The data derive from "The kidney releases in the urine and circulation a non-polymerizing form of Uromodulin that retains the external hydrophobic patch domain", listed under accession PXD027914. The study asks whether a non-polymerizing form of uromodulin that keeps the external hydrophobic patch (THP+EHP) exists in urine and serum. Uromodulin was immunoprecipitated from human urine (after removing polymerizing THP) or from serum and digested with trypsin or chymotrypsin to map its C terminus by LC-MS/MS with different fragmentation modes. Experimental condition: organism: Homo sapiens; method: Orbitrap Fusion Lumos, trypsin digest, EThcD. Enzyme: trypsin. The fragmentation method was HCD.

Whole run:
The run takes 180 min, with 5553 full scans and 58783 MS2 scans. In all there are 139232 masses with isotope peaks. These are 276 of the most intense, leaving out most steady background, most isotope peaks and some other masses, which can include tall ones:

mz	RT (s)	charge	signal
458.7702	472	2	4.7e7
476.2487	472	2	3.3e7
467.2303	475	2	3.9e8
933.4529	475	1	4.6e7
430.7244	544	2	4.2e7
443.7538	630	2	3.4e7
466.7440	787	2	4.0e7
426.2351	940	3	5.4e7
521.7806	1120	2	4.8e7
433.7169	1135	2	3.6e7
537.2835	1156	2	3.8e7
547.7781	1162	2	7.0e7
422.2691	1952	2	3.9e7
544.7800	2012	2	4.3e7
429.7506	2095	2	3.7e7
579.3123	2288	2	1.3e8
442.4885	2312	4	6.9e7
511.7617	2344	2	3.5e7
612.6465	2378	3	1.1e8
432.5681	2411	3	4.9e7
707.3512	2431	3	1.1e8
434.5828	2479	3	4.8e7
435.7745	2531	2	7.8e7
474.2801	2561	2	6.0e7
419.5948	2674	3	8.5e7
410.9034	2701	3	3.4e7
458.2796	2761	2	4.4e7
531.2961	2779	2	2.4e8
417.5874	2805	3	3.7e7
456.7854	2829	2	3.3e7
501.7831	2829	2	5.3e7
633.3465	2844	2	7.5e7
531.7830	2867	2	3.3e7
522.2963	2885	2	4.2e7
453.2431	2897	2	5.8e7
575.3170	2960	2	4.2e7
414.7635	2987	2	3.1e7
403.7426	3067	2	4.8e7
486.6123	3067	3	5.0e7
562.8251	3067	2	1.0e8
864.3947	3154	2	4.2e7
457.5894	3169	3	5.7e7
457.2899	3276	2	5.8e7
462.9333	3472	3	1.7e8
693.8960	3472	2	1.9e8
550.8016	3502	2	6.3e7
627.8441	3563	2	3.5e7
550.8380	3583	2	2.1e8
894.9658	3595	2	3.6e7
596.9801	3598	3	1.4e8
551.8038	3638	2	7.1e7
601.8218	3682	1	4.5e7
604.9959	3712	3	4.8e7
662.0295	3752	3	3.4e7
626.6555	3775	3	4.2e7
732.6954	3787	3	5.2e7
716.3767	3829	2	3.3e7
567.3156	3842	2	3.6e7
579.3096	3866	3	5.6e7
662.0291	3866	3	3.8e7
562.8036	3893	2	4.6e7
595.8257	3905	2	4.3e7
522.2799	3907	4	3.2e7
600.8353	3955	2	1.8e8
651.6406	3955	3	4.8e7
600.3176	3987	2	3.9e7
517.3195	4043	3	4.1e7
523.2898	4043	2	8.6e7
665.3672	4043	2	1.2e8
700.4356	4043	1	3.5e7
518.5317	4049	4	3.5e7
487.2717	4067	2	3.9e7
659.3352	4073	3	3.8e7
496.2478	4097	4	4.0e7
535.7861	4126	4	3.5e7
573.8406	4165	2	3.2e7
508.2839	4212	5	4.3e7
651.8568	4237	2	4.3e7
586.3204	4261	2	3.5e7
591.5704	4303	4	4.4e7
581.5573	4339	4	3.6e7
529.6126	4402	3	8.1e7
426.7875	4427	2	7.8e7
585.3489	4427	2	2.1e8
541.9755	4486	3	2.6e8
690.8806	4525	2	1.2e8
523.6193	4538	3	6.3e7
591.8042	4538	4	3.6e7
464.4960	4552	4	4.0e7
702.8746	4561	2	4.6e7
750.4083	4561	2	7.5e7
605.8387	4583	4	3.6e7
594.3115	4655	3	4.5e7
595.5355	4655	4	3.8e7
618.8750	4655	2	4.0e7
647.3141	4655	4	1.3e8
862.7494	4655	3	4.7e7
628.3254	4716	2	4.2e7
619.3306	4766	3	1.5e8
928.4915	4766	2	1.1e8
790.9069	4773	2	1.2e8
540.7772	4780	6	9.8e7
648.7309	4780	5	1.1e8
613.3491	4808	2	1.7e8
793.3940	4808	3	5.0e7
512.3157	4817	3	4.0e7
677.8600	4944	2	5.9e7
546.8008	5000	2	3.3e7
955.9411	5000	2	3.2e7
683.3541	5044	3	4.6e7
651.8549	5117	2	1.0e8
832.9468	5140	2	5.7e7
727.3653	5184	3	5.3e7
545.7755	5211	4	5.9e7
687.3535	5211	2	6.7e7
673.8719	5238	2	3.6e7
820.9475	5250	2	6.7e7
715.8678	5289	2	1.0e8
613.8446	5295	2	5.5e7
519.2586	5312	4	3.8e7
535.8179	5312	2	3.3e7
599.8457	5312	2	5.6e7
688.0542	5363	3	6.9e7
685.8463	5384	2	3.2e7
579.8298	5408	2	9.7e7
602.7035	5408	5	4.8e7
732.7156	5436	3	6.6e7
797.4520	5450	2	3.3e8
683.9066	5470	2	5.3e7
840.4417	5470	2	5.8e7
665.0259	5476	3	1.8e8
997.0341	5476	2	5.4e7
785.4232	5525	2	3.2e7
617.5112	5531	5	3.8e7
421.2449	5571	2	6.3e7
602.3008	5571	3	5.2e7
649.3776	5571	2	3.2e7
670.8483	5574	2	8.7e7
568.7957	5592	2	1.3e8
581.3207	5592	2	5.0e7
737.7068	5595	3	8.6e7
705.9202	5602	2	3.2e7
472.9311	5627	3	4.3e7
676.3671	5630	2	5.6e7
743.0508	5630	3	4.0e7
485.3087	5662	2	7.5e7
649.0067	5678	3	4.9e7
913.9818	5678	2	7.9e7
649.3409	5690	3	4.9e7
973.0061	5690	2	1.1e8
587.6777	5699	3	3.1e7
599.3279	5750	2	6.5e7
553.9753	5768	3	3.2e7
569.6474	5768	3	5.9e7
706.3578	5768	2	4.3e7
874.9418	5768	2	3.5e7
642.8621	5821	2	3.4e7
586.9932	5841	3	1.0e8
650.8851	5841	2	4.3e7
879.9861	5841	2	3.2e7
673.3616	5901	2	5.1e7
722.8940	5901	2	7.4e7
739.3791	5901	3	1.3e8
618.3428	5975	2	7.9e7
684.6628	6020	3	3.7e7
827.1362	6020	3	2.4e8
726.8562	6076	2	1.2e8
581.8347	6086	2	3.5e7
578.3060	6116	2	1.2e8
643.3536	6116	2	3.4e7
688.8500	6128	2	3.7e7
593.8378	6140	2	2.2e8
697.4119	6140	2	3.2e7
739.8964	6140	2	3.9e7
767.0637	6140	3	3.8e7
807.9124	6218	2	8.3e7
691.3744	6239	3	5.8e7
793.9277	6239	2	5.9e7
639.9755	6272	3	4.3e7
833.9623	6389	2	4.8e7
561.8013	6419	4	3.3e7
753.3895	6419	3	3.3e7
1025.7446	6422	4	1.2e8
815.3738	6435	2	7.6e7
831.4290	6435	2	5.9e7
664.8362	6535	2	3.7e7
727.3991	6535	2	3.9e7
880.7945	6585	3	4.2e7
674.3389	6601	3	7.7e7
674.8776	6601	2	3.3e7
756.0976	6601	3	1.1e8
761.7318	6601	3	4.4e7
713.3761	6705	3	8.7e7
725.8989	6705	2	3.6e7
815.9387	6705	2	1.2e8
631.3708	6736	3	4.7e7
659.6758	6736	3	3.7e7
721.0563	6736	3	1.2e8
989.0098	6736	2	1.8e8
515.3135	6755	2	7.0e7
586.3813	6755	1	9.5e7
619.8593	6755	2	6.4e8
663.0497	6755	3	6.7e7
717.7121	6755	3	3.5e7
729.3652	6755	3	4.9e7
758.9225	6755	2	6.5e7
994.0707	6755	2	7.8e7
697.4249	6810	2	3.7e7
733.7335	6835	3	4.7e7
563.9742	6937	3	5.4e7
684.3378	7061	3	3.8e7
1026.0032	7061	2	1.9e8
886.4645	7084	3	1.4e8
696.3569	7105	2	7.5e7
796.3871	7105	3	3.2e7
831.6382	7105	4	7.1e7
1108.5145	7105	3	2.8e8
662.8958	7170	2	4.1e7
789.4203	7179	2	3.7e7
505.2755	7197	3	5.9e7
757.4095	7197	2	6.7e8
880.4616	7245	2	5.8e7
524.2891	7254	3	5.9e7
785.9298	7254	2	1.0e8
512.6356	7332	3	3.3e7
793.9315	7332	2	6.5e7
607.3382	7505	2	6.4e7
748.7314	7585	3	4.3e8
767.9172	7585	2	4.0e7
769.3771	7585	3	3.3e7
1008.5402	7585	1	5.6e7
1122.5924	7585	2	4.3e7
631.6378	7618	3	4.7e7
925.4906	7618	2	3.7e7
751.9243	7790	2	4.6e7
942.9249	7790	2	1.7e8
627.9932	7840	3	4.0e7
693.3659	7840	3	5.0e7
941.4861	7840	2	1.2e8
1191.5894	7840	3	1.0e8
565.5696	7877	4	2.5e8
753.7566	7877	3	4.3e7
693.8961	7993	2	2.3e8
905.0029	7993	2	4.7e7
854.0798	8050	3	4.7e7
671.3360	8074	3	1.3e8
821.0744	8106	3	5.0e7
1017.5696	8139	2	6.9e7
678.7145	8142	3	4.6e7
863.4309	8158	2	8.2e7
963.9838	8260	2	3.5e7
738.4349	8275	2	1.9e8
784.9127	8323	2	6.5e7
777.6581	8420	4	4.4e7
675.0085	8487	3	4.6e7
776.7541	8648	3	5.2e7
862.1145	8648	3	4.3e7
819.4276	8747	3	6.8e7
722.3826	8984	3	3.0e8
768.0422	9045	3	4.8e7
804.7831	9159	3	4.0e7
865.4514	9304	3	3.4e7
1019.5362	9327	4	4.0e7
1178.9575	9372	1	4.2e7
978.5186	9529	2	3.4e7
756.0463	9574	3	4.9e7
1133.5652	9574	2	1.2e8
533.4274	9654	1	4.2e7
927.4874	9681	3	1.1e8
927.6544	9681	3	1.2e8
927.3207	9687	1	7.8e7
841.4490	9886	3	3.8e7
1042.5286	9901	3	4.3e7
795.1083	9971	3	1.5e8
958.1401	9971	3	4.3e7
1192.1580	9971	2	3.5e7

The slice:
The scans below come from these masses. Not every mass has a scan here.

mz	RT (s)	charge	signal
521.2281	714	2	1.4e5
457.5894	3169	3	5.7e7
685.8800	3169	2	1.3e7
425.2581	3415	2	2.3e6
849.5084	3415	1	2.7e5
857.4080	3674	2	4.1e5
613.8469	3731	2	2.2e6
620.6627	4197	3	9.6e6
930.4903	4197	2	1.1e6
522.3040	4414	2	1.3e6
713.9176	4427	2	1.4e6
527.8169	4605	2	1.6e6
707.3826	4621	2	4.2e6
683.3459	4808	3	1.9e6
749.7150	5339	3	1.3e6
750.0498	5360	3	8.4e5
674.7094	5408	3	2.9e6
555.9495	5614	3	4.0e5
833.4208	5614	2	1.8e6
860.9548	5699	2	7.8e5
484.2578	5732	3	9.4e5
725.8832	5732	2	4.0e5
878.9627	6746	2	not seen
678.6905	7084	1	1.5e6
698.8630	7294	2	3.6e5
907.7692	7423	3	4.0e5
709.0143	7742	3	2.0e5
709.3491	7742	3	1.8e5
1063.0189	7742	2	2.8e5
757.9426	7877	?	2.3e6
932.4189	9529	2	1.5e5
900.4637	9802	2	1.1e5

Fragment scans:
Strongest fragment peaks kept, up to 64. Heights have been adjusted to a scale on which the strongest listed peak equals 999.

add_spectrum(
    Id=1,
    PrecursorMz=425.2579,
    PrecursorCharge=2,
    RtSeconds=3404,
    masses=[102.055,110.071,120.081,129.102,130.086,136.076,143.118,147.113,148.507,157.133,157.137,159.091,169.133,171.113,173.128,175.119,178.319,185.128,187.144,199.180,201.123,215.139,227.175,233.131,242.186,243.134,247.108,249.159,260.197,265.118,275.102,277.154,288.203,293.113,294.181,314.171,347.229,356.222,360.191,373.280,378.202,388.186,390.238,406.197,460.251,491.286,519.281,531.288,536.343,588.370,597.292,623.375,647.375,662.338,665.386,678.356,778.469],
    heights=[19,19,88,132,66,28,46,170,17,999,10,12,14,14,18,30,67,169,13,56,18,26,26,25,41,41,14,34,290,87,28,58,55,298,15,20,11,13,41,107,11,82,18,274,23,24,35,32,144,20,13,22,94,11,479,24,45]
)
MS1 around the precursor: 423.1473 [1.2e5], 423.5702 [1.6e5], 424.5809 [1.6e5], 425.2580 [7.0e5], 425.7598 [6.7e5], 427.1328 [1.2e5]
Shortlist:
  AIEYLLK: probable, 95%
Assignments:
157.133	a2
665.386	y5
293.113	internal EY
260.197	y2
406.197	internal IEY
147.113	y1
185.128	b2
536.343	y4
129.102	y1-H2O
373.280	y3
647.375	y5-H2O
265.118	internal EY-CO
388.186	internal IEY-H2O
130.086	y1-NH3
277.154	internal YL
199.180	internal LL-CO
778.469	y6
243.134	internal IE
242.186	y2-H2O
519.281	internal IEYL
249.159	internal YL-CO
136.076	imm Y
275.102	internal EY-H2O
227.175	internal LL
215.139	internal IE-CO
314.171	b3
102.055	imm E
390.238	internal YLL

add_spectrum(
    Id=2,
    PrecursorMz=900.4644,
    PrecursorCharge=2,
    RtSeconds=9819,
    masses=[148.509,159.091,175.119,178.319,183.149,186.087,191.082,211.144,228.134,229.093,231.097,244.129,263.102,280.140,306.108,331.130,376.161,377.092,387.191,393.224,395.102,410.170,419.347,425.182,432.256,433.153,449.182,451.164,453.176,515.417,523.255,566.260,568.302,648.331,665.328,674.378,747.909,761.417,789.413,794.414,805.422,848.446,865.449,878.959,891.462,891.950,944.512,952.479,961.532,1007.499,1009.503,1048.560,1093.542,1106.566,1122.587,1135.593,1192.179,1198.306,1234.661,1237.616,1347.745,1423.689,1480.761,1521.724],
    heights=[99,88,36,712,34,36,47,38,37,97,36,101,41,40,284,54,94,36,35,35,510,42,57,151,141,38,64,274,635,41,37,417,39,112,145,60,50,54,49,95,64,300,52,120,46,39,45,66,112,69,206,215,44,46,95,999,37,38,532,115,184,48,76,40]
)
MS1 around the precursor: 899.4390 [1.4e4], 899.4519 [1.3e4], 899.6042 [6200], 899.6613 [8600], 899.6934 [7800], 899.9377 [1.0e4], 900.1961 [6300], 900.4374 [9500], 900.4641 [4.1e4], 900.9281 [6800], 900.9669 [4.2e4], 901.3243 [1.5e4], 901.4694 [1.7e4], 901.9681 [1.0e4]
Shortlist:
  [+43.0058]-FDFLVSSLSITDERK: probable, 90%
Assignments:
1135.593	y10
453.176	b3
1234.661	y11
566.260	b4
848.446	y7
306.108	b2
1048.560	y9
1347.745	y12
425.182	a3
665.328	b5
432.256	y3
961.532	y8
648.331	y5
952.479	b8
805.422	y14++
674.378	y12++
761.417	y6
747.909	y13++
191.082	b1
891.462	p-H2O++
944.512	y8-NH3
263.102	internal DF
568.302	y10++
891.950	p-NH3++

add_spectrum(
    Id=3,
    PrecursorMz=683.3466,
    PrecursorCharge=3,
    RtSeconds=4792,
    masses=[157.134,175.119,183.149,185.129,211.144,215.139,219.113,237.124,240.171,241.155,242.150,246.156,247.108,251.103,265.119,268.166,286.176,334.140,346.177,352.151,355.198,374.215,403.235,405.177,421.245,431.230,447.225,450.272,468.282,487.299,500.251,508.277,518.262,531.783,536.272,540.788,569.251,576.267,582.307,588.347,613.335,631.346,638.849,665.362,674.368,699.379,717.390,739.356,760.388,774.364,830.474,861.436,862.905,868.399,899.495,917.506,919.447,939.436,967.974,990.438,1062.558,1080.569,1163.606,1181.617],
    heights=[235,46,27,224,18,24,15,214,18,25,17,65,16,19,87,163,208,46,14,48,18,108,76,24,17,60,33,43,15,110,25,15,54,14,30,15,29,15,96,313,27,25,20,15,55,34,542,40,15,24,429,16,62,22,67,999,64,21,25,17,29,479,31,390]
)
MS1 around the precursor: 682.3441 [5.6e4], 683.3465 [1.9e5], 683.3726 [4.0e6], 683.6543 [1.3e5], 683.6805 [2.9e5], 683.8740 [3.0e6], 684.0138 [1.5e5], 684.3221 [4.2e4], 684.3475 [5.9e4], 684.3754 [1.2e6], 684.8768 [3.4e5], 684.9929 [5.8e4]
Shortlist:
  LPLGGSRDEIAAEGIAC[+57.0215]YR: probable, 90%
Assignments:
582.307	b12-NH3++
919.447	y17++
862.905	y16++
175.119	y1
739.356	y6
1163.606	b12-NH3
569.251	y4
183.149	a2
967.974	y18++
868.399	y7
939.436	y8
211.144	b2
Likely also present: ALTYSLETLQAR [z=2] - b2 185.129, y2 246.156, b3 286.176, y3 374.215, y4 487.299, b5 536.272, y5 588.347, y6 717.390, y7 830.474, y8 917.506, y9 1080.569, y10 1181.617

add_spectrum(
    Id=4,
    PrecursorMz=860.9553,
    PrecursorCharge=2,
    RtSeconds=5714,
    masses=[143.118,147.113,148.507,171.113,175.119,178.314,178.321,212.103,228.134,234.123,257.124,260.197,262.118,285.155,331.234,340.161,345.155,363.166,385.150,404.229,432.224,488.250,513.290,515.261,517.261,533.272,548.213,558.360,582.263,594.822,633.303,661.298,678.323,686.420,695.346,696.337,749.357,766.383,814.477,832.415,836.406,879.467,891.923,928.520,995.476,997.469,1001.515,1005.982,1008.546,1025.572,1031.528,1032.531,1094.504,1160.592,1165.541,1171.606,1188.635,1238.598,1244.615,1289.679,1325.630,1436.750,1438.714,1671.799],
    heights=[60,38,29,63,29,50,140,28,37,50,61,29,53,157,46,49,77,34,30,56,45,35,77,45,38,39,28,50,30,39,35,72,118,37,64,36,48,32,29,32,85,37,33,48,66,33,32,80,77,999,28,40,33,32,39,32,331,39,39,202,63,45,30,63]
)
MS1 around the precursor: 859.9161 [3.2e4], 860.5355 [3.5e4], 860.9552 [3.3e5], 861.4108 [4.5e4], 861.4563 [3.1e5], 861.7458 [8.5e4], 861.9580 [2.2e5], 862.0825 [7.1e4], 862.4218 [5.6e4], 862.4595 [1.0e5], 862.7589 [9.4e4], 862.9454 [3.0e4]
Shortlist:
  GLNFTYPNQQNLALK: confident, 99%
Assignments:
1025.572	y9
1188.635	y10
1289.679	y11
285.155	b3
678.323	b6-H2O
345.155	internal NFT-H2O
1008.546	y9-NH3
513.290	y9++
695.346	internal PNQQNL
171.113	b2
257.124	internal QQ
143.118	a2
404.229	a4
262.118	internal NF
558.360	y5
234.123	internal NF-CO
340.161	internal PNQ
928.520	y8
331.234	y3
1436.750	y12
432.224	b4
515.261	b5-H2O
533.272	b5
594.822	y10++
147.113	y1
686.420	y6
228.134	internal LN
696.337	b6
363.166	internal NFT
1171.606	y10-NH3
582.263	internal PNQQN
260.197	y2
814.477	y7
212.103	internal PN

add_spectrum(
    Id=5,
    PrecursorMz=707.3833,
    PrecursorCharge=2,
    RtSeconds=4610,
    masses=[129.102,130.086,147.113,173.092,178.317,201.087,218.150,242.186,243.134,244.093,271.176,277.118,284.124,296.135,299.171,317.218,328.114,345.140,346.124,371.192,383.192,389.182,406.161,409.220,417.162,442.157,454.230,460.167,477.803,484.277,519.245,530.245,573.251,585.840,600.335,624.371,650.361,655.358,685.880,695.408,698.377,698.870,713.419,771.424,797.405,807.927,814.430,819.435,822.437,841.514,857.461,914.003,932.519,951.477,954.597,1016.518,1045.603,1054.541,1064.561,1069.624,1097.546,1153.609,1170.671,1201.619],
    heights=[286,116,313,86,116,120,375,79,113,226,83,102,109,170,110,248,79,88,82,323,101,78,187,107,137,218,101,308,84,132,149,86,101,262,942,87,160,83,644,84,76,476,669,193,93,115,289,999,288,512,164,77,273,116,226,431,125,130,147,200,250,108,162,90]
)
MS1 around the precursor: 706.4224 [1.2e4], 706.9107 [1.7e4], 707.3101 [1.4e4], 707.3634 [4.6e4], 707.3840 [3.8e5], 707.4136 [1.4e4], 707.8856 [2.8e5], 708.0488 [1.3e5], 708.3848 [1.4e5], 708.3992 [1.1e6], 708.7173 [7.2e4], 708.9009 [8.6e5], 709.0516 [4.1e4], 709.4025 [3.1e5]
Shortlist:
  [+43.0058]-AETDLKLPADVAK: probable, 90%
Assignments:
600.335	y6
713.419	y7
841.514	y8
698.870	p-NH3++
218.150	y2
147.113	y1
460.167	b4
814.430	b7
129.102	y1-H2O
585.840	y11++
1097.546	b10
317.218	y3
244.093	b2
954.597	y9
442.157	b4-H2O
1069.624	y10
1170.671	y11
650.361	y12++
130.086	y1-NH3
284.124	internal PAD
573.251	b5
454.230	internal PADVA
383.192	internal PADV
797.405	b7-NH3
345.140	b3
477.803	y9++
695.408	y7-H2O
346.124	internal ETD
242.186	internal LK
328.114	internal ETD-H2O
698.377	p-H2O++

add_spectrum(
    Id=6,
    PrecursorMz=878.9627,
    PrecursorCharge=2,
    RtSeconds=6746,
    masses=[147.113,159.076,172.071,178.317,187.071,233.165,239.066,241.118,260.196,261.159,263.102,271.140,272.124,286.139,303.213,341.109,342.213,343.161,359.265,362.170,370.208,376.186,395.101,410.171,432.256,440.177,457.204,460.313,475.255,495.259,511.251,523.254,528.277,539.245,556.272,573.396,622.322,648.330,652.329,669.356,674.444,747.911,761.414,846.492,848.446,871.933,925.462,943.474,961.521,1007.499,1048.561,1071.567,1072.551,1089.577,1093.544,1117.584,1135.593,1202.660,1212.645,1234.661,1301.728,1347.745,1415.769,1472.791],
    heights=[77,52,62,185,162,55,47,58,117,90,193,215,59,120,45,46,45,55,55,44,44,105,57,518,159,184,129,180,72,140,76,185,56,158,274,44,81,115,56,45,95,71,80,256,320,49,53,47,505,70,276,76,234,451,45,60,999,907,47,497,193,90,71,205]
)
Against scan 2, this peptide measures about 43.00 Da lighter. The peaks in common include scan 2's y6, y7, y8, y9, y10, y11, y12 and y13++. Moved by the same mass: that scan's b2 to 263.102, b3 to 410.171, b4 to 523.254, b5 to 622.322.
Shortlist:
  FDFLVSSLSITDERK: confident, 99%
Assignments:
1135.593	y10
410.171	b3
961.521	y8
1234.661	y11
848.446	y7
1048.561	y9
263.102	b2
523.254	b4
432.256	y3
495.259	a4
648.330	y5
376.186	internal DFL
261.159	internal FL
1347.745	y12
622.322	b5
761.414	y6
147.113	y1
475.255	internal DFLV
747.911	y13++
1117.584	y10-H2O
233.165	internal FL-CO
303.213	y2
Likely also present: DAVGNVLQDGDTITVIK [z=2] - b2 187.071, y2 260.196, b3 286.139, b4 343.161, y3 359.265, b5 457.204, y4 460.313, b6 556.272, y5 573.396, b7 669.356, y6 674.444, y8 846.492, y10 1089.577, y11 1202.660, y12 1301.728, y13 1415.769, y14 1472.791

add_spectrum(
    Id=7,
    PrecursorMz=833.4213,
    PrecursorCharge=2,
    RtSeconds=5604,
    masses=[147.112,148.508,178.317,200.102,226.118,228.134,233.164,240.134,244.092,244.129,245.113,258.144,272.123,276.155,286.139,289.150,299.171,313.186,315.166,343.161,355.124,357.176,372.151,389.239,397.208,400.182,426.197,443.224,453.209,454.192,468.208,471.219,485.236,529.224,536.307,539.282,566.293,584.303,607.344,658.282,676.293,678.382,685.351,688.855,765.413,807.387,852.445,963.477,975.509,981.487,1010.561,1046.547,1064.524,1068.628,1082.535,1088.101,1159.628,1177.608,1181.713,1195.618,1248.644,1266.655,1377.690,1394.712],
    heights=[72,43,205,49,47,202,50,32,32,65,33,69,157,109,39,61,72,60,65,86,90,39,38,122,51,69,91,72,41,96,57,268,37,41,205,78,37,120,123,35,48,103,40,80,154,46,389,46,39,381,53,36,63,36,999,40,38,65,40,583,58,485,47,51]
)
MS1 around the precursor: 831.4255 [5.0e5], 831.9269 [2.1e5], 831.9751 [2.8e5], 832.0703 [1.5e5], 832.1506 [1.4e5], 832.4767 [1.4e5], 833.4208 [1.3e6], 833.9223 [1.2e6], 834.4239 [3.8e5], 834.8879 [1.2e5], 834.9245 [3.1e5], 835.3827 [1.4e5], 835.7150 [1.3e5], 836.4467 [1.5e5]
Shortlist:
  GDVQALTESSAAFIEK: confident, 99%
Assignments:
1082.535	y10
1195.618	y11
1266.655	y12
852.445	y8
981.487	y9
471.219	b5
536.307	y4
228.134	internal VQ
272.123	b3
765.413	y7
607.344	y5
389.239	y3
584.303	b6
276.155	y2
678.382	y6
454.192	b5-NH3
343.161	internal DVQ
688.855	y13-H2O++
147.112	y1
299.171	internal VQA
443.224	a5
258.144	y2-H2O
400.182	b4
1177.608	y11-H2O
244.129	a3
1064.524	y10-H2O
313.186	internal QAL
1248.644	y12-H2O
1394.712	y13
200.102	internal QA
1377.690	y13-NH3
963.477	y9-H2O
453.209	b5-H2O
685.351	b7
566.293	b6-H2O

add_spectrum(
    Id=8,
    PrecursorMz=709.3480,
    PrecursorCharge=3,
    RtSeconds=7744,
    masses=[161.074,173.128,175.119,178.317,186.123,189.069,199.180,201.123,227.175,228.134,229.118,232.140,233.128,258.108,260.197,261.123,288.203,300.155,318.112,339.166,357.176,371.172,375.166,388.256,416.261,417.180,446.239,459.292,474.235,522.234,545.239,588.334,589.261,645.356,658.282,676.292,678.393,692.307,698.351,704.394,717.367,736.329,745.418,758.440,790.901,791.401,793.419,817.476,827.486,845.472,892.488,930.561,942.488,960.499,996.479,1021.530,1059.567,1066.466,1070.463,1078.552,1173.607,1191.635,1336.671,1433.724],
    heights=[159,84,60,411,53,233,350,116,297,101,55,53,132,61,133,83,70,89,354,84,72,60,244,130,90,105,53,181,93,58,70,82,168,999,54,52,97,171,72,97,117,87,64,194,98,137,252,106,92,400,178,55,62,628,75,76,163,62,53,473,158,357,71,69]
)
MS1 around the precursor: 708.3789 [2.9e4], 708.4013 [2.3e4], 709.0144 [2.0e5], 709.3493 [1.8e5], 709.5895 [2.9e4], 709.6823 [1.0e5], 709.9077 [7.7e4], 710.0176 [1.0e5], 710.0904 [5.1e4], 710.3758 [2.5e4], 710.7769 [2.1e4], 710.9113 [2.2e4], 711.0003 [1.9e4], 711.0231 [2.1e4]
Shortlist:
  GMEVQFPYNVDSIGEAGALK via the M+1 peak: confident, 99%
Assignments:
645.356	y7
960.499	y10
845.472	y9
318.112	b3
375.166	internal PYN
189.069	b2
758.440	y8
459.292	y5
692.307	b6
589.261	internal PYNVD
1059.567	y11
161.074	a2
1173.607	y12
791.401	y15++ 13C
260.197	y2
233.128	internal PY-CO
388.256	y4
717.367	y14++
201.123	internal SI
417.180	b4
228.134	internal VQ
790.901	y15++
474.235	internal PYNV
300.155	internal IGE
339.166	internal EVQ-H2O
173.128	internal SI-CO
261.123	internal PY
588.334	y6
357.176	internal EVQ
1336.671	y13
545.239	b5
1433.724	y14
1066.466	b9
942.488	y10-H2O
258.108	internal GEA
522.234	internal FPYN
229.118	internal EV
676.292	internal PYNVDS

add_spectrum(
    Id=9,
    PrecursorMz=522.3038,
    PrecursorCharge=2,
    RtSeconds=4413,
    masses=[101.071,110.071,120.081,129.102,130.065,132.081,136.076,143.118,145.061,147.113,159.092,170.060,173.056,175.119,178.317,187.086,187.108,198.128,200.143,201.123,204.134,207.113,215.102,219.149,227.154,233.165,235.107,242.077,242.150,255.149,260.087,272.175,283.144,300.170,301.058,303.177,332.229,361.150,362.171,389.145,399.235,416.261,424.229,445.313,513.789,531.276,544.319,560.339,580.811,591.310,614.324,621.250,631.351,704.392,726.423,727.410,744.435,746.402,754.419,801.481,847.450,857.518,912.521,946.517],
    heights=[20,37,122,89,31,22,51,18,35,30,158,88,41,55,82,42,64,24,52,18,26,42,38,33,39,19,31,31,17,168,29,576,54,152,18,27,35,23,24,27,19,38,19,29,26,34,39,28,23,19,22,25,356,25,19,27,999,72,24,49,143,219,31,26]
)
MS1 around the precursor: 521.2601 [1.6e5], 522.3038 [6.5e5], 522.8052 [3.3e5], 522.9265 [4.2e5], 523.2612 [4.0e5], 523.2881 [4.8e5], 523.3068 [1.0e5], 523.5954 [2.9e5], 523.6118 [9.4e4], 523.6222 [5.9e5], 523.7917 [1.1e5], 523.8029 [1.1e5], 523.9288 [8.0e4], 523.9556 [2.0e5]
Shortlist:
  WIISQLQR: confident, 99%
Assignments:
744.435	y6
272.175	a2
631.351	y5
857.518	y7
159.092	imm W
300.170	b2
175.119	y1
544.319	y4
416.261	y3
727.410	y6-NH3
303.177	y2
513.789	p-NH3++
614.324	y5-NH3
101.071	imm Q
726.423	y6-H2O
399.235	y3-NH3
201.123	internal IS
242.150	internal QL

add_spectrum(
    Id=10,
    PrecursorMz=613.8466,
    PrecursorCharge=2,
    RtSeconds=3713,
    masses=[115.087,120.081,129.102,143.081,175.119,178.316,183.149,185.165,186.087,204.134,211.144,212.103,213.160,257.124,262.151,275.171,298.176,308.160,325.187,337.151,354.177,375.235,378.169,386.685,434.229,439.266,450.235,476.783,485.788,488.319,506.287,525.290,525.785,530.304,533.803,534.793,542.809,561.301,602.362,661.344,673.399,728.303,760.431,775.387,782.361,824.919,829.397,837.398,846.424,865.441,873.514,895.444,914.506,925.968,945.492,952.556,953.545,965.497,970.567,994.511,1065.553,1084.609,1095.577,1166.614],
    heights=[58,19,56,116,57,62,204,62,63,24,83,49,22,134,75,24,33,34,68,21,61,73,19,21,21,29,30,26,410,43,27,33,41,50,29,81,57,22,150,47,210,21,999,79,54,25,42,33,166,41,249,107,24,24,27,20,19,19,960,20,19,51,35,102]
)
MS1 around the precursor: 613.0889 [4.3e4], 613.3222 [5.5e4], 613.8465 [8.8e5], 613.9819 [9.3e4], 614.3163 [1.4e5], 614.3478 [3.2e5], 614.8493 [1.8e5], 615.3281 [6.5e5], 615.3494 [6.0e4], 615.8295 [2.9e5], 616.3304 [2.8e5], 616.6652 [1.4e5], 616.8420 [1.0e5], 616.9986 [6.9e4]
Shortlist:
  AANPISANLISR: confident, 99%
Assignments:
760.431	y7
970.567	y9
485.788	y9++
873.514	y8
673.399	y6
183.149	internal PI-CO
602.362	y5
257.124	b3
143.081	b2
211.144	internal PI
262.151	y2
375.235	y3
325.187	internal NPI
186.087	internal AN
354.177	b4
115.087	a2
175.119	y1
542.809	y10++
1084.609	y10
212.103	internal NP
488.319	y4
298.176	internal PIS
450.235	b5-NH3
533.803	y10-H2O++
476.783	y9-H2O++
337.151	b4-NH3
952.556	y9-H2O
953.545	y9-NH3

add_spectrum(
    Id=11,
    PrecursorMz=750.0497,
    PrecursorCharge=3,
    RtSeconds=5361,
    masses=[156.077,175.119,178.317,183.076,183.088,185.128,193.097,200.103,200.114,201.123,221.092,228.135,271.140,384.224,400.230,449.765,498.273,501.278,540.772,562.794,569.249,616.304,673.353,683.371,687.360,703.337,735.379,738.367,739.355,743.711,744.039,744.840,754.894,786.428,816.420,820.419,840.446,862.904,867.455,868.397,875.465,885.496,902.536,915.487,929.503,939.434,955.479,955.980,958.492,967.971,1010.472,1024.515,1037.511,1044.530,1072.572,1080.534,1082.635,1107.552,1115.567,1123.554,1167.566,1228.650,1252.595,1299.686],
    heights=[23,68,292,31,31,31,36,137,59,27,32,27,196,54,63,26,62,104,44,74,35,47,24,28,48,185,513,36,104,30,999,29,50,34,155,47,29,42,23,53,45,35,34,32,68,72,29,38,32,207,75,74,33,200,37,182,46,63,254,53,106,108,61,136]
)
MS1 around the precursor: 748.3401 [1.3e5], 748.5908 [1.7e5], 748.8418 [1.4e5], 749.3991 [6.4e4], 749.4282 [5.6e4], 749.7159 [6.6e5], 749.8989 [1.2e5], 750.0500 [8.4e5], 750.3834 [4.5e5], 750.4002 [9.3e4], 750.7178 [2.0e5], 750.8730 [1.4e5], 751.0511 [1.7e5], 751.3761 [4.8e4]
Shortlist:
  RLPLGGSRDDIQAEGIAC[+57.0215]YR via the M+1 peak: probable, 90%
Assignments:
744.039	p-NH3+++
739.355	y6
939.434	y8
175.119	y1
868.397	y7
754.894	b14++
875.465	b17++
955.980	b18++ 13C
569.249	y4
1037.511	y19-NH3++
743.711	p-H2O+++
955.479	b18++
228.135	internal LGG

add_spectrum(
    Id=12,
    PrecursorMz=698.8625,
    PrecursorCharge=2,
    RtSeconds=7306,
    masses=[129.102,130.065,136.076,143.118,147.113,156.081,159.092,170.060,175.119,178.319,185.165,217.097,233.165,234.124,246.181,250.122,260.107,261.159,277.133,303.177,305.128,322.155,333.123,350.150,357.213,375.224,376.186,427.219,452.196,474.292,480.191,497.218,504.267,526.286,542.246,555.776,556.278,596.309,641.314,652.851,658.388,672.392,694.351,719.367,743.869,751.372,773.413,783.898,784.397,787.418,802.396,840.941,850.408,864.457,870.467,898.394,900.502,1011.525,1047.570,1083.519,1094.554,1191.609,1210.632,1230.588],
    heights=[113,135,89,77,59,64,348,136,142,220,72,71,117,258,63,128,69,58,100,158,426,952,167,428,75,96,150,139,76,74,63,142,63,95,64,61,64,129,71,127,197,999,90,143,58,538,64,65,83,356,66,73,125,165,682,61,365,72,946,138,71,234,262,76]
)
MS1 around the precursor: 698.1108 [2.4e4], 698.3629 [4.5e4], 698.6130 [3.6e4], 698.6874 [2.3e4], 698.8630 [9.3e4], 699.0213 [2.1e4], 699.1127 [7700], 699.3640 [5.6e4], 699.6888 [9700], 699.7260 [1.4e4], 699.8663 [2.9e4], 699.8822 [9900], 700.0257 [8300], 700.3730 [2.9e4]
Shortlist:
  WYFIDPTVEVK: confident, 99%
Assignments:
672.392	y6
322.155	a2
1047.570	y9
350.150	b2
900.502	y8
787.418	y7
159.092	imm W
1210.632	y10
376.186	internal FID
497.218	b3
427.219	internal IDPT
233.165	internal FI-CO
129.102	y1-H2O
375.224	y3
526.286	internal PTVEV
136.076	imm Y
357.213	y3-H2O
474.292	y4
246.181	y2
147.113	y1
261.159	internal FI
Likely also present: NFQFSHHLVLFDLPSHPDLLEQR [z=4] - y1 175.119, y2 303.177, y5 658.388, y6 773.413, y7 870.467, b7 898.394, y9 1094.554, y10 1191.609

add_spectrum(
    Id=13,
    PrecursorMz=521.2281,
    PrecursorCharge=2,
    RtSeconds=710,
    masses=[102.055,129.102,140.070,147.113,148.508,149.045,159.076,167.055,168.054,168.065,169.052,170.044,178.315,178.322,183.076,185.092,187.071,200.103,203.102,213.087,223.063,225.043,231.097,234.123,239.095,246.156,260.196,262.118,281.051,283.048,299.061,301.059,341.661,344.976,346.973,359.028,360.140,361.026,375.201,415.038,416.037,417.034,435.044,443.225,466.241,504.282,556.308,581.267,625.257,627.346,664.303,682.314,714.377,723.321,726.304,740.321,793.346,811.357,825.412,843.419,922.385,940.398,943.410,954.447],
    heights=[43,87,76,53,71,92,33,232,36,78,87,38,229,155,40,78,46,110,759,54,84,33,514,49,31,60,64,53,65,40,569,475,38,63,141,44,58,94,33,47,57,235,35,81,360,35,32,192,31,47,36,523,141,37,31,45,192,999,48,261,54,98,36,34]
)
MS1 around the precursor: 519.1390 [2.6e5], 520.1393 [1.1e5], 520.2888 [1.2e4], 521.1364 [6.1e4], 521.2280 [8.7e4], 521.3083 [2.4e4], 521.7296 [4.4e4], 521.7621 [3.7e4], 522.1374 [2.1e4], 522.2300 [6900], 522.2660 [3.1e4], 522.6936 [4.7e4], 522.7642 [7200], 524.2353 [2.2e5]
Shortlist:
  TEESEQYR: confident, 99%
Assignments:
811.357	y6
203.102	a2
682.314	y5
231.097	b2
466.241	y3
793.346	y6-H2O
940.398	y7
360.140	b3
922.385	y7-H2O
213.087	b2-H2O
102.055	imm E
341.661	y5++
664.303	y5-H2O

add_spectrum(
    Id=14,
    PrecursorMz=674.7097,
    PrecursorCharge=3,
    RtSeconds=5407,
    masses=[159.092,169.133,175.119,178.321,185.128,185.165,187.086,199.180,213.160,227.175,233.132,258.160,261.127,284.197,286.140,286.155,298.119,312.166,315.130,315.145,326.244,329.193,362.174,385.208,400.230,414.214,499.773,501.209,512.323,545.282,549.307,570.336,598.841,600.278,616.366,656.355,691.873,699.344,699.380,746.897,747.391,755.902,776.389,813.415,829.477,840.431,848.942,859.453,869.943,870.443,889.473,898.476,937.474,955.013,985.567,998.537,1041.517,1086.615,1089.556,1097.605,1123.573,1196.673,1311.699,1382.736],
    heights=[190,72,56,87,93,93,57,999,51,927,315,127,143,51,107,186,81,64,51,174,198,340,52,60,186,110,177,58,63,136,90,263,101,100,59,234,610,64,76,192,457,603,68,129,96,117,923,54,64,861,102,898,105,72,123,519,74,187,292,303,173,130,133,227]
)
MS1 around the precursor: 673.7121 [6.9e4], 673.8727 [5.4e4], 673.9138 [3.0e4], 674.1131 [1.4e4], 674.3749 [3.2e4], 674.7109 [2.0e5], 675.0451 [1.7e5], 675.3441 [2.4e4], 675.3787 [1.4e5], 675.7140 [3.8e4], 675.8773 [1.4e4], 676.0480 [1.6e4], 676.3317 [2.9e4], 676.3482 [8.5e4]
Shortlist:
  LIVWQADVVKGNEGLAPGR: possible, 50%
  LIVWQADVVKGNEGIAPGR: possible, 50%
These differ only by I and L, which have the same mass.
Assignments, taking the likeliest candidate:
199.180	a2
227.175	b2
848.942	y16++
898.476	y17++
870.443	y9
691.873	y14++
755.902	y15++
998.537	y10
747.391	y15-NH3++
329.193	y3
1097.605	y11
570.336	y6
656.355	y13++
1382.736	y14
326.244	b3
746.897	b14-NH3++
159.092	imm W
286.155	internal VW
400.230	y4
499.773	y10++
315.145	internal WQ
1311.699	y13
1196.673	y12
813.415	y8
258.160	internal VW-CO
840.431	y16-NH3++
414.214	internal VWQ
286.140	internal ADV
889.473	y17-H2O++
598.841	y12++
185.128	internal LA
185.165	internal IV-CO
549.307	y11++
699.380	y7
955.013	y18++
312.166	y3-NH3
512.323	b4
385.208	internal ADVV
501.209	internal WQAD
175.119	y1
213.160	internal IV
315.130	internal QAD

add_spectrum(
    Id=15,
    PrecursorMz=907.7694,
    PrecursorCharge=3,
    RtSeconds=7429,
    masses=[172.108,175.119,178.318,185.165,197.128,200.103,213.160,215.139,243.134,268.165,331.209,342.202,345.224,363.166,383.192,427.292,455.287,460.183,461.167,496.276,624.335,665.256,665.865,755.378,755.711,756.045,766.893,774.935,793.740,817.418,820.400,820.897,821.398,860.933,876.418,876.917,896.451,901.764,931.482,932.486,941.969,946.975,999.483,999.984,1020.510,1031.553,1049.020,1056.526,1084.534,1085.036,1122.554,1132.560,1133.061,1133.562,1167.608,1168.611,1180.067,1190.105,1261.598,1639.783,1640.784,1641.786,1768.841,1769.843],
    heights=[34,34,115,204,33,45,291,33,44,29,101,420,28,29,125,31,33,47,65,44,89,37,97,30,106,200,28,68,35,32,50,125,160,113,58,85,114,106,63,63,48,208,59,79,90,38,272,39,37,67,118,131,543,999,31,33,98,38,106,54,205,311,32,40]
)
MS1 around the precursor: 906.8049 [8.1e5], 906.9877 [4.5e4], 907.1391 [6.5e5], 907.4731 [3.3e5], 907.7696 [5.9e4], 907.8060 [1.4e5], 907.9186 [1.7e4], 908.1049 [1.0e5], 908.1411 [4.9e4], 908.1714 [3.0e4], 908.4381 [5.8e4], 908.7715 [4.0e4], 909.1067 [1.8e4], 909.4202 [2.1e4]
Shortlist:
  QAYDFGFTASTSDFTPAALRQDGVR: confident, 99%
Assignments:
1049.020	y20++
946.975	y18++
1122.554	y21++
896.451	y17++
860.933	y16++
901.764	p-H2O+++
1261.598	y23++
331.209	y3
1180.067	y22++
665.865	y12++
1020.510	y19++
461.167	b4-NH3
460.183	b4-H2O
200.103	b2
665.256	b6-NH3
172.108	a2
175.119	y1
817.418	y15++
363.166	b3
766.893	y14++
Likely also present: VIEIPGIDIQPC[+57.0215]GGTHVLNTEEIGR [z=3] - b2 213.160, b3 342.202, y3 345.224, b4 455.287, y8 931.482, y10 1167.608, y15 1639.783

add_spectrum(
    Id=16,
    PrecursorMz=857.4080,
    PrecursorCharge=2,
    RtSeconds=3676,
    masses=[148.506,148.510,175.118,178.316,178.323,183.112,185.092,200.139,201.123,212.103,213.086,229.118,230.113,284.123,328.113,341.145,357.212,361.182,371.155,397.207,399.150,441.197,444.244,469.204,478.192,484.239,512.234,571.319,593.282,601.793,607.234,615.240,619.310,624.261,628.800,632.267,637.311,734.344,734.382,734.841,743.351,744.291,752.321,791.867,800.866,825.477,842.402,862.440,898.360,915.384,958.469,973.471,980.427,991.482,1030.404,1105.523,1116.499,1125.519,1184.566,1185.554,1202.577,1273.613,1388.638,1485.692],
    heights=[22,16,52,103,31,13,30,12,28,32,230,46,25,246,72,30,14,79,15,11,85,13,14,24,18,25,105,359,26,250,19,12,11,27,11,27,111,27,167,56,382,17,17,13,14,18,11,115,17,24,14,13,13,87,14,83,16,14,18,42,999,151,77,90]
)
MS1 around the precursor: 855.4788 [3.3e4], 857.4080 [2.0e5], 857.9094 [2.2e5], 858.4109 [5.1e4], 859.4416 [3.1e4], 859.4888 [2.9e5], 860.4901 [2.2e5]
Shortlist:
  IDPDAPNEQYPIGER: confident, 99%
Assignments:
1202.577	y10
743.351	y13++
571.319	y5
601.793	y10++
284.123	internal PDA
213.086	internal DP
734.382	y6
1273.613	y11
862.440	y7
637.311	y11++
512.234	b5
1485.692	y13
991.482	y8
399.150	internal DPDA
1105.523	y9
361.182	y3
1388.638	y12
328.113	internal DPD
734.841	y13-NH3++
175.118	y1
229.118	b2
1185.554	y10-NH3
212.103	internal PN
341.145	internal PNE
185.092	internal DP-CO
201.123	a2
734.344	y13-H2O++
632.267	internal PNEQY
624.261	internal PDAPNE
593.282	y10-NH3++
484.239	a5
469.204	internal PNEQ
1184.566	y10-H2O
800.866	y14++
980.427	b9
973.471	y8-H2O
441.197	b4
397.207	internal PIGE
628.800	y11-NH3++

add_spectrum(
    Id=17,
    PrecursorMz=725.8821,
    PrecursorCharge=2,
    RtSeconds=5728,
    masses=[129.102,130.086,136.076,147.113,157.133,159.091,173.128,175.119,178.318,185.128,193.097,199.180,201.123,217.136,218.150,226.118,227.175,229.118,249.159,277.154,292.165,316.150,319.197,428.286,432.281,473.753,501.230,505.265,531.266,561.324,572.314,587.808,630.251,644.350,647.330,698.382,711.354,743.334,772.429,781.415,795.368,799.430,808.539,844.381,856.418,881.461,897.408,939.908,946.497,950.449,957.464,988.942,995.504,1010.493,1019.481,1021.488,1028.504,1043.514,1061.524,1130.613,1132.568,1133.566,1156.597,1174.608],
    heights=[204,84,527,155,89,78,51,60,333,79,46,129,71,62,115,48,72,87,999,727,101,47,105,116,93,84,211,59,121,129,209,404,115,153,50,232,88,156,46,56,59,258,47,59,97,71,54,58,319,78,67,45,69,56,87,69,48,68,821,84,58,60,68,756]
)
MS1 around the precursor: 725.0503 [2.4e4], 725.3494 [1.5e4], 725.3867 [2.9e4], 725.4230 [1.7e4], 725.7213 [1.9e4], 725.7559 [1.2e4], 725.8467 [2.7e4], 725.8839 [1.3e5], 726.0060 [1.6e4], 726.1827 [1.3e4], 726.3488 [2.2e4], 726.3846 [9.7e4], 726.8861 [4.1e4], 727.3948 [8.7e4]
Shortlist:
  YLIDFTHELTAK: confident, 99%
Assignments:
249.159	a2
1061.524	y9
1174.608	y10
277.154	b2
136.076	imm Y
587.808	y10++
946.497	y8
799.430	y7
698.382	y6
129.102	y1-H2O
147.113	y1
644.350	y11++
561.324	y5
199.180	internal LI-CO
531.266	y9++
218.150	y2
319.197	y3
432.281	y4
229.118	internal ID
1019.481	b8
130.086	y1-NH3
473.753	y8++
227.175	internal LI
201.123	y2-NH3
1043.514	y9-H2O
1156.597	y10-H2O
1133.566	b9 13C
505.265	b4
1132.568	b9
781.415	y7-H2O

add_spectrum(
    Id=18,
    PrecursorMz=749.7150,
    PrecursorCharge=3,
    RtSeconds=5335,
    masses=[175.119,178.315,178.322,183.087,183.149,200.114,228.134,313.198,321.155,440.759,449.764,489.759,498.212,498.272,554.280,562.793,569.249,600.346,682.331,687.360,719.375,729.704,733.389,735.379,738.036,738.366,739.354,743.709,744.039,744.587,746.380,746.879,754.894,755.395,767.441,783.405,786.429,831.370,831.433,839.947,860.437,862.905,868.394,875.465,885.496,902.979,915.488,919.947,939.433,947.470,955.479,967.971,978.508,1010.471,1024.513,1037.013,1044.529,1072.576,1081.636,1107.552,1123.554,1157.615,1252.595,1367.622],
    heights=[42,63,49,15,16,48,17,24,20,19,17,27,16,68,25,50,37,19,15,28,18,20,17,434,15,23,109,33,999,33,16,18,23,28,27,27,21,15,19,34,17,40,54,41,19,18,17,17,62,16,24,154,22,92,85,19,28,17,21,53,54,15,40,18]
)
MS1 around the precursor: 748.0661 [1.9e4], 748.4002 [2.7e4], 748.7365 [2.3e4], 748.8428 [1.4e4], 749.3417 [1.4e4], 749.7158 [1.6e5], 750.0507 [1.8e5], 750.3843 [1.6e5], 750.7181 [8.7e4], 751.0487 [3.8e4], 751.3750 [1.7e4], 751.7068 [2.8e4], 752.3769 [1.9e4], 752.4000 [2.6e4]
Shortlist:
  RLPLGGSRDDIQAEGIAC[+57.0215]YR: probable, 90%
Assignments:
744.039	p-NH3+++
739.354	y6
939.433	y8
868.394	y7
175.119	y1
875.465	b17++
569.249	y4
839.947	b16++
743.709	p-H2O+++
755.395	b14++ 13C
783.405	b15++
955.479	b18++
754.894	b14++
321.155	y2-NH3
1037.013	b19++
831.433	b16-NH3++
746.879	b14-NH3++ 13C
228.134	internal LGG
746.380	b14-NH3++
498.212	y3
682.331	y5

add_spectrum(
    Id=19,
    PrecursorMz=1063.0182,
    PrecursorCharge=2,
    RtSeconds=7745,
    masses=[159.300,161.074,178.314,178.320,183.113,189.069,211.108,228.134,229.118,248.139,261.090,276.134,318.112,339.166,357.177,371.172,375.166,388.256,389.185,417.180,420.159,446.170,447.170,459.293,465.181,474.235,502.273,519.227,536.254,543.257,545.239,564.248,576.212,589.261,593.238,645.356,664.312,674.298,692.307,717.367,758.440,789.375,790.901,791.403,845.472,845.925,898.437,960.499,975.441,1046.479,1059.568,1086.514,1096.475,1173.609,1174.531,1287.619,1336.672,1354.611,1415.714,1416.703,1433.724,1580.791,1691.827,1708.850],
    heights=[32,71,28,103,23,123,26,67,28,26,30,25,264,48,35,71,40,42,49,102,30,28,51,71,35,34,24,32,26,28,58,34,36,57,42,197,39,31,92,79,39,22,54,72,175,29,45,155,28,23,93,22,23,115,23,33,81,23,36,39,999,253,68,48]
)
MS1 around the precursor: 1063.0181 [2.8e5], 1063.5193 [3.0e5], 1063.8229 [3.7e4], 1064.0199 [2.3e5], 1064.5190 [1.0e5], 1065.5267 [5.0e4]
Shortlist:
  GMEVQFPYNVDSIGEAGALK: confident, 99%
Assignments:
1433.724	y14
318.112	b3
1580.791	y15
645.356	y7
845.472	y9
960.499	y10
189.069	b2
1173.609	y12
417.180	b4
1059.568	y11
692.307	b6
1336.672	y13
717.367	y14++
791.403	y15++ 13C
161.074	a2
459.293	y5
1691.827	y16-NH3
228.134	internal VQ
545.239	b5
589.261	internal PYNVD
790.901	y15++
389.185	a4
1708.850	y16
339.166	internal EVQ-H2O
388.256	y4
375.166	internal PYN
758.440	y8
664.312	a6
1416.703	y14-NH3
1415.714	y14-H2O
357.177	internal EVQ
474.235	internal PYNV
674.298	b6-H2O
261.090	internal ME
845.925	y16-H2O++
229.118	internal EV
248.139	internal QF-CO
536.254	internal QFPY
211.108	internal EV-H2O
276.134	internal QF

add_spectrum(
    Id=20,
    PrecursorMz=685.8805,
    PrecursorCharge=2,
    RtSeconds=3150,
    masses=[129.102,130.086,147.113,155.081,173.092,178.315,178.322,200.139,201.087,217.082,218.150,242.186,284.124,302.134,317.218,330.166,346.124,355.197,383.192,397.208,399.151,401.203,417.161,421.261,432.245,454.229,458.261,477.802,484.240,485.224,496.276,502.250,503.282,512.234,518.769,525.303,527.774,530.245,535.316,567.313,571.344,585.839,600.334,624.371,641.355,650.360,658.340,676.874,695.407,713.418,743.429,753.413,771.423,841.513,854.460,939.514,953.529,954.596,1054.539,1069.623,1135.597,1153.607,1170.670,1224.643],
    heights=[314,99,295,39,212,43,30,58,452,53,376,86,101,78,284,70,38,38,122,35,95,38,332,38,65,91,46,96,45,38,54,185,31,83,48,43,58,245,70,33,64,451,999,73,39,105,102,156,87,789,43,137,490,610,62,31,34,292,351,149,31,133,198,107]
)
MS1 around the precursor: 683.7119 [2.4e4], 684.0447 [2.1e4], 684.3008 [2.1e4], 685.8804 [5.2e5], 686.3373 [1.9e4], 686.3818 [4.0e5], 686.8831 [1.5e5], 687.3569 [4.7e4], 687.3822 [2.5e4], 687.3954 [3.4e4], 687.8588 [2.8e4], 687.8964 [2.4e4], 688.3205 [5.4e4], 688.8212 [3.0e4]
Against scan 5, the neutral mass is about 43.01 Da lighter. Recurring here: that scan's y7, y8, y9, y9++, y10, y11, y11++ and y12++. Moved by the same mass: scan 5's b2 to 201.087, b3 to 302.134, b4 to 417.161, b5 to 530.245, b7 to 771.423.
Shortlist:
  AETDLKLPADVAK: confident, 99%
Assignments:
600.334	y6
713.418	y7
841.513	y8
771.423	b7
201.087	b2
585.839	y11++
218.150	y2
1054.539	b10
417.161	b4
129.102	y1-H2O
147.113	y1
954.596	y9
317.218	y3
530.245	b5
173.092	a2
1170.670	y11
502.250	a5
676.874	p-H2O++
1069.623	y10
753.413	b7-H2O
1153.607	b11
383.192	internal PADV
1224.643	b12
650.360	y12++
658.340	b6
284.124	b3-H2O
130.086	y1-NH3
477.802	y9++
399.151	b4-H2O
454.229	internal PADVA
695.407	y7-H2O
242.186	internal LK
512.234	b5-H2O
302.134	b3
535.316	y10++
330.166	internal TDL
432.245	y4
200.139	y2-H2O
527.774	b10++
217.082	internal TD
518.769	b10-H2O++
458.261	internal TDLK
743.429	a7
641.355	y12-H2O++
346.124	internal ETD
421.261	y8++
397.208	internal LPAD
503.282	y5
939.514	b9
1135.597	b11-H2O

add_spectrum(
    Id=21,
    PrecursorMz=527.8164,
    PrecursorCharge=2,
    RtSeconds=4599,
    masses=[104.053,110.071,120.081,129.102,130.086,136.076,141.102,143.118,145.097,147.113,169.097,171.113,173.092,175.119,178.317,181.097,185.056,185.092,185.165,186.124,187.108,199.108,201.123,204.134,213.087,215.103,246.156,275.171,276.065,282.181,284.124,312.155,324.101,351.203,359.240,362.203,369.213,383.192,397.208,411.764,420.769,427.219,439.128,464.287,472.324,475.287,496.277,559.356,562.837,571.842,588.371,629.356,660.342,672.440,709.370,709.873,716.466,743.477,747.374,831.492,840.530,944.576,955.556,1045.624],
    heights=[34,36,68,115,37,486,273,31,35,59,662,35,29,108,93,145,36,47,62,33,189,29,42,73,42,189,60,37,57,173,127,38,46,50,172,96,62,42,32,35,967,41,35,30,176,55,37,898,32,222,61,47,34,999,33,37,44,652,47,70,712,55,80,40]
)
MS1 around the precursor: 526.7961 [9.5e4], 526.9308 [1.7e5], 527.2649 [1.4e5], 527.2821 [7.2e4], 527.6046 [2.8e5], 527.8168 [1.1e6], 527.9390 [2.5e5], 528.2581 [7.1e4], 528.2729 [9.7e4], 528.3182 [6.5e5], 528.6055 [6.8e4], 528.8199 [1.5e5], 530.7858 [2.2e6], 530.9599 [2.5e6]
Shortlist:
  VDPALSIIAR: confident, 99%
Assignments:
672.440	y6
420.769	y8++
559.356	y5
840.530	y8
169.097	internal PA
743.477	y7
141.102	internal PA-CO
187.108	a2
215.103	b2
472.324	y4
282.181	internal PAL
359.240	y3
284.124	internal DPA
175.119	y1
955.556	y9
369.213	internal PALS
246.156	y2
185.092	internal DP-CO
383.192	b4
201.123	internal LS
213.087	internal DP
312.155	b3
496.277	b5
411.764	y8-H2O++
397.208	internal DPAL

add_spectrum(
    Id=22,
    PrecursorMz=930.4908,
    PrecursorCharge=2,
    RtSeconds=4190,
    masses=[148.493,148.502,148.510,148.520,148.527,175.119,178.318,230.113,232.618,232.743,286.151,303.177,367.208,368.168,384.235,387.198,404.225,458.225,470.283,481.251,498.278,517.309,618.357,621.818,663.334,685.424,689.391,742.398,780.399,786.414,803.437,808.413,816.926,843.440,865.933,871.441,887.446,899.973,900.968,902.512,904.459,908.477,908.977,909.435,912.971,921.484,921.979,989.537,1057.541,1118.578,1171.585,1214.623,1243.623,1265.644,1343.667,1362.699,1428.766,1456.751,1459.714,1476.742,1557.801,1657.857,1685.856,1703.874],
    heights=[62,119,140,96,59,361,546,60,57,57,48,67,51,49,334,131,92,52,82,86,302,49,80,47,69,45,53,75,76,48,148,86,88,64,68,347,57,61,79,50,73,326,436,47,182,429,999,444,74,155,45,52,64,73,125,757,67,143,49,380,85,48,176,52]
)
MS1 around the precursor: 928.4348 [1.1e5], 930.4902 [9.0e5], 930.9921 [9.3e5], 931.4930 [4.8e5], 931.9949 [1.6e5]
Shortlist:
  LNRNPFESVNATLTQR: confident, 99%
Assignments:
921.979	p-NH3++
1362.699	y12
989.537	y9
921.484	p-H2O++
1476.742	y13
175.119	y1
871.441	b7
384.235	b3
498.278	b4
1685.856	b15
1118.578	y10
803.437	y7
1456.751	b13
387.198	y3-NH3
1343.667	b12
404.225	y3
816.926	y14++
481.251	b4-NH3
808.413	y14-NH3++
1557.801	b14
470.283	a4
618.357	y5
742.398	b6
1057.541	b9
1265.644	y11
663.334	b12-H2O++
303.177	y2
1428.766	a13
843.440	b15++
230.113	internal TQ
689.391	y6
367.208	b3-NH3
902.512	y8
517.309	y4
1459.714	y13-NH3
1657.857	a15
786.414	y7-NH3
286.151	y2-NH3
621.818	b11++
1171.585	b10

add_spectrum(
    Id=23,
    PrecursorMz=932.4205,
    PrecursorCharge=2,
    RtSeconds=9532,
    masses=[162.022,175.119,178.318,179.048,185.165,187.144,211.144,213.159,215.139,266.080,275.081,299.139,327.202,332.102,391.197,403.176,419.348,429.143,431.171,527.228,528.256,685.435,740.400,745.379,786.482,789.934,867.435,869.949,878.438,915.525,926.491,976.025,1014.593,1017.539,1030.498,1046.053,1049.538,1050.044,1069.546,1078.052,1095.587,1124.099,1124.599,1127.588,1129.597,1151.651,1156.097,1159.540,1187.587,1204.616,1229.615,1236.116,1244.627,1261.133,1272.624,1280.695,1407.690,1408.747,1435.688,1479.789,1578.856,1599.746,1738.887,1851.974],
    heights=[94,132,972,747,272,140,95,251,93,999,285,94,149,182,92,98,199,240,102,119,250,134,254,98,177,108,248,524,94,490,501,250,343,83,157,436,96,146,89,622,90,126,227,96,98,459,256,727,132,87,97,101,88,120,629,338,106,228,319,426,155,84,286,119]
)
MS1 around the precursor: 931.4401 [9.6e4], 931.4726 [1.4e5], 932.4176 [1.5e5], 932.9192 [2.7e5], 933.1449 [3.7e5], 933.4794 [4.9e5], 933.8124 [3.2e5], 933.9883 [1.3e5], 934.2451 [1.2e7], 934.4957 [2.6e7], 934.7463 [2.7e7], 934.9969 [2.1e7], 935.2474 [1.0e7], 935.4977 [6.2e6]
Shortlist:
  [+43.0058]-TFVHPLEYELYYSC[+57.0215]: unlikely, 35%
Assignments:
266.080	y2
179.048	y1
1159.540	b9
1272.624	b10
1435.688	b11
528.256	b4
867.435	b7
429.143	y3
1030.498	b8
1407.690	a11
745.379	internal PLEYEL
391.197	b3
1244.627	a10

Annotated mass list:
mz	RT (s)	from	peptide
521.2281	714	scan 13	TEESEQYR
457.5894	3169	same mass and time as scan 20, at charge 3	AETDLKLPADVAK
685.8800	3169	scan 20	AETDLKLPADVAK
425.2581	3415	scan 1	AIEYLLK
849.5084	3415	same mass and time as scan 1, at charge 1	AIEYLLK
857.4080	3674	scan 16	IDPDAPNEQYPIGER
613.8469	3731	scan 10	AANPISANLISR
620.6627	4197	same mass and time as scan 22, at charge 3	LNRNPFESVNATLTQR
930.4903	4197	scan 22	LNRNPFESVNATLTQR
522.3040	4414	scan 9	WIISQLQR
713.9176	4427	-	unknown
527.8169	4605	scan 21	VDPALSIIAR
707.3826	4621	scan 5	[+43.0058]-AETDLKLPADVAK
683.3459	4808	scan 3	LPLGGSRDEIAAEGIAC[+57.0215]YR
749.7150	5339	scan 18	RLPLGGSRDDIQAEGIAC[+57.0215]YR
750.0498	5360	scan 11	RLPLGGSRDDIQAEGIAC[+57.0215]YR via the M+1 peak
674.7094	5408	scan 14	LIVWQADVVKGNEGLAPGR (I or L uncertain)
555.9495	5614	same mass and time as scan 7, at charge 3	GDVQALTESSAAFIEK
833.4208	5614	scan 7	GDVQALTESSAAFIEK
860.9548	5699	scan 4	GLNFTYPNQQNLALK
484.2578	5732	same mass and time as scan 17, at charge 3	YLIDFTHELTAK
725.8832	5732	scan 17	YLIDFTHELTAK
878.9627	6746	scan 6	FDFLVSSLSITDERK
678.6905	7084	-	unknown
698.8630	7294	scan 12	WYFIDPTVEVK
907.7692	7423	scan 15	QAYDFGFTASTSDFTPAALRQDGVR
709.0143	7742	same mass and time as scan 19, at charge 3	GMEVQFPYNVDSIGEAGALK
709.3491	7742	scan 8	GMEVQFPYNVDSIGEAGALK via the M+1 peak
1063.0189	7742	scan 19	GMEVQFPYNVDSIGEAGALK
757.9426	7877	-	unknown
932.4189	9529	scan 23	[+43.0058]-TFVHPLEYELYYSC[+57.0215] (only a guess)
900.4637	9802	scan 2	[+43.0058]-FDFLVSSLSITDERK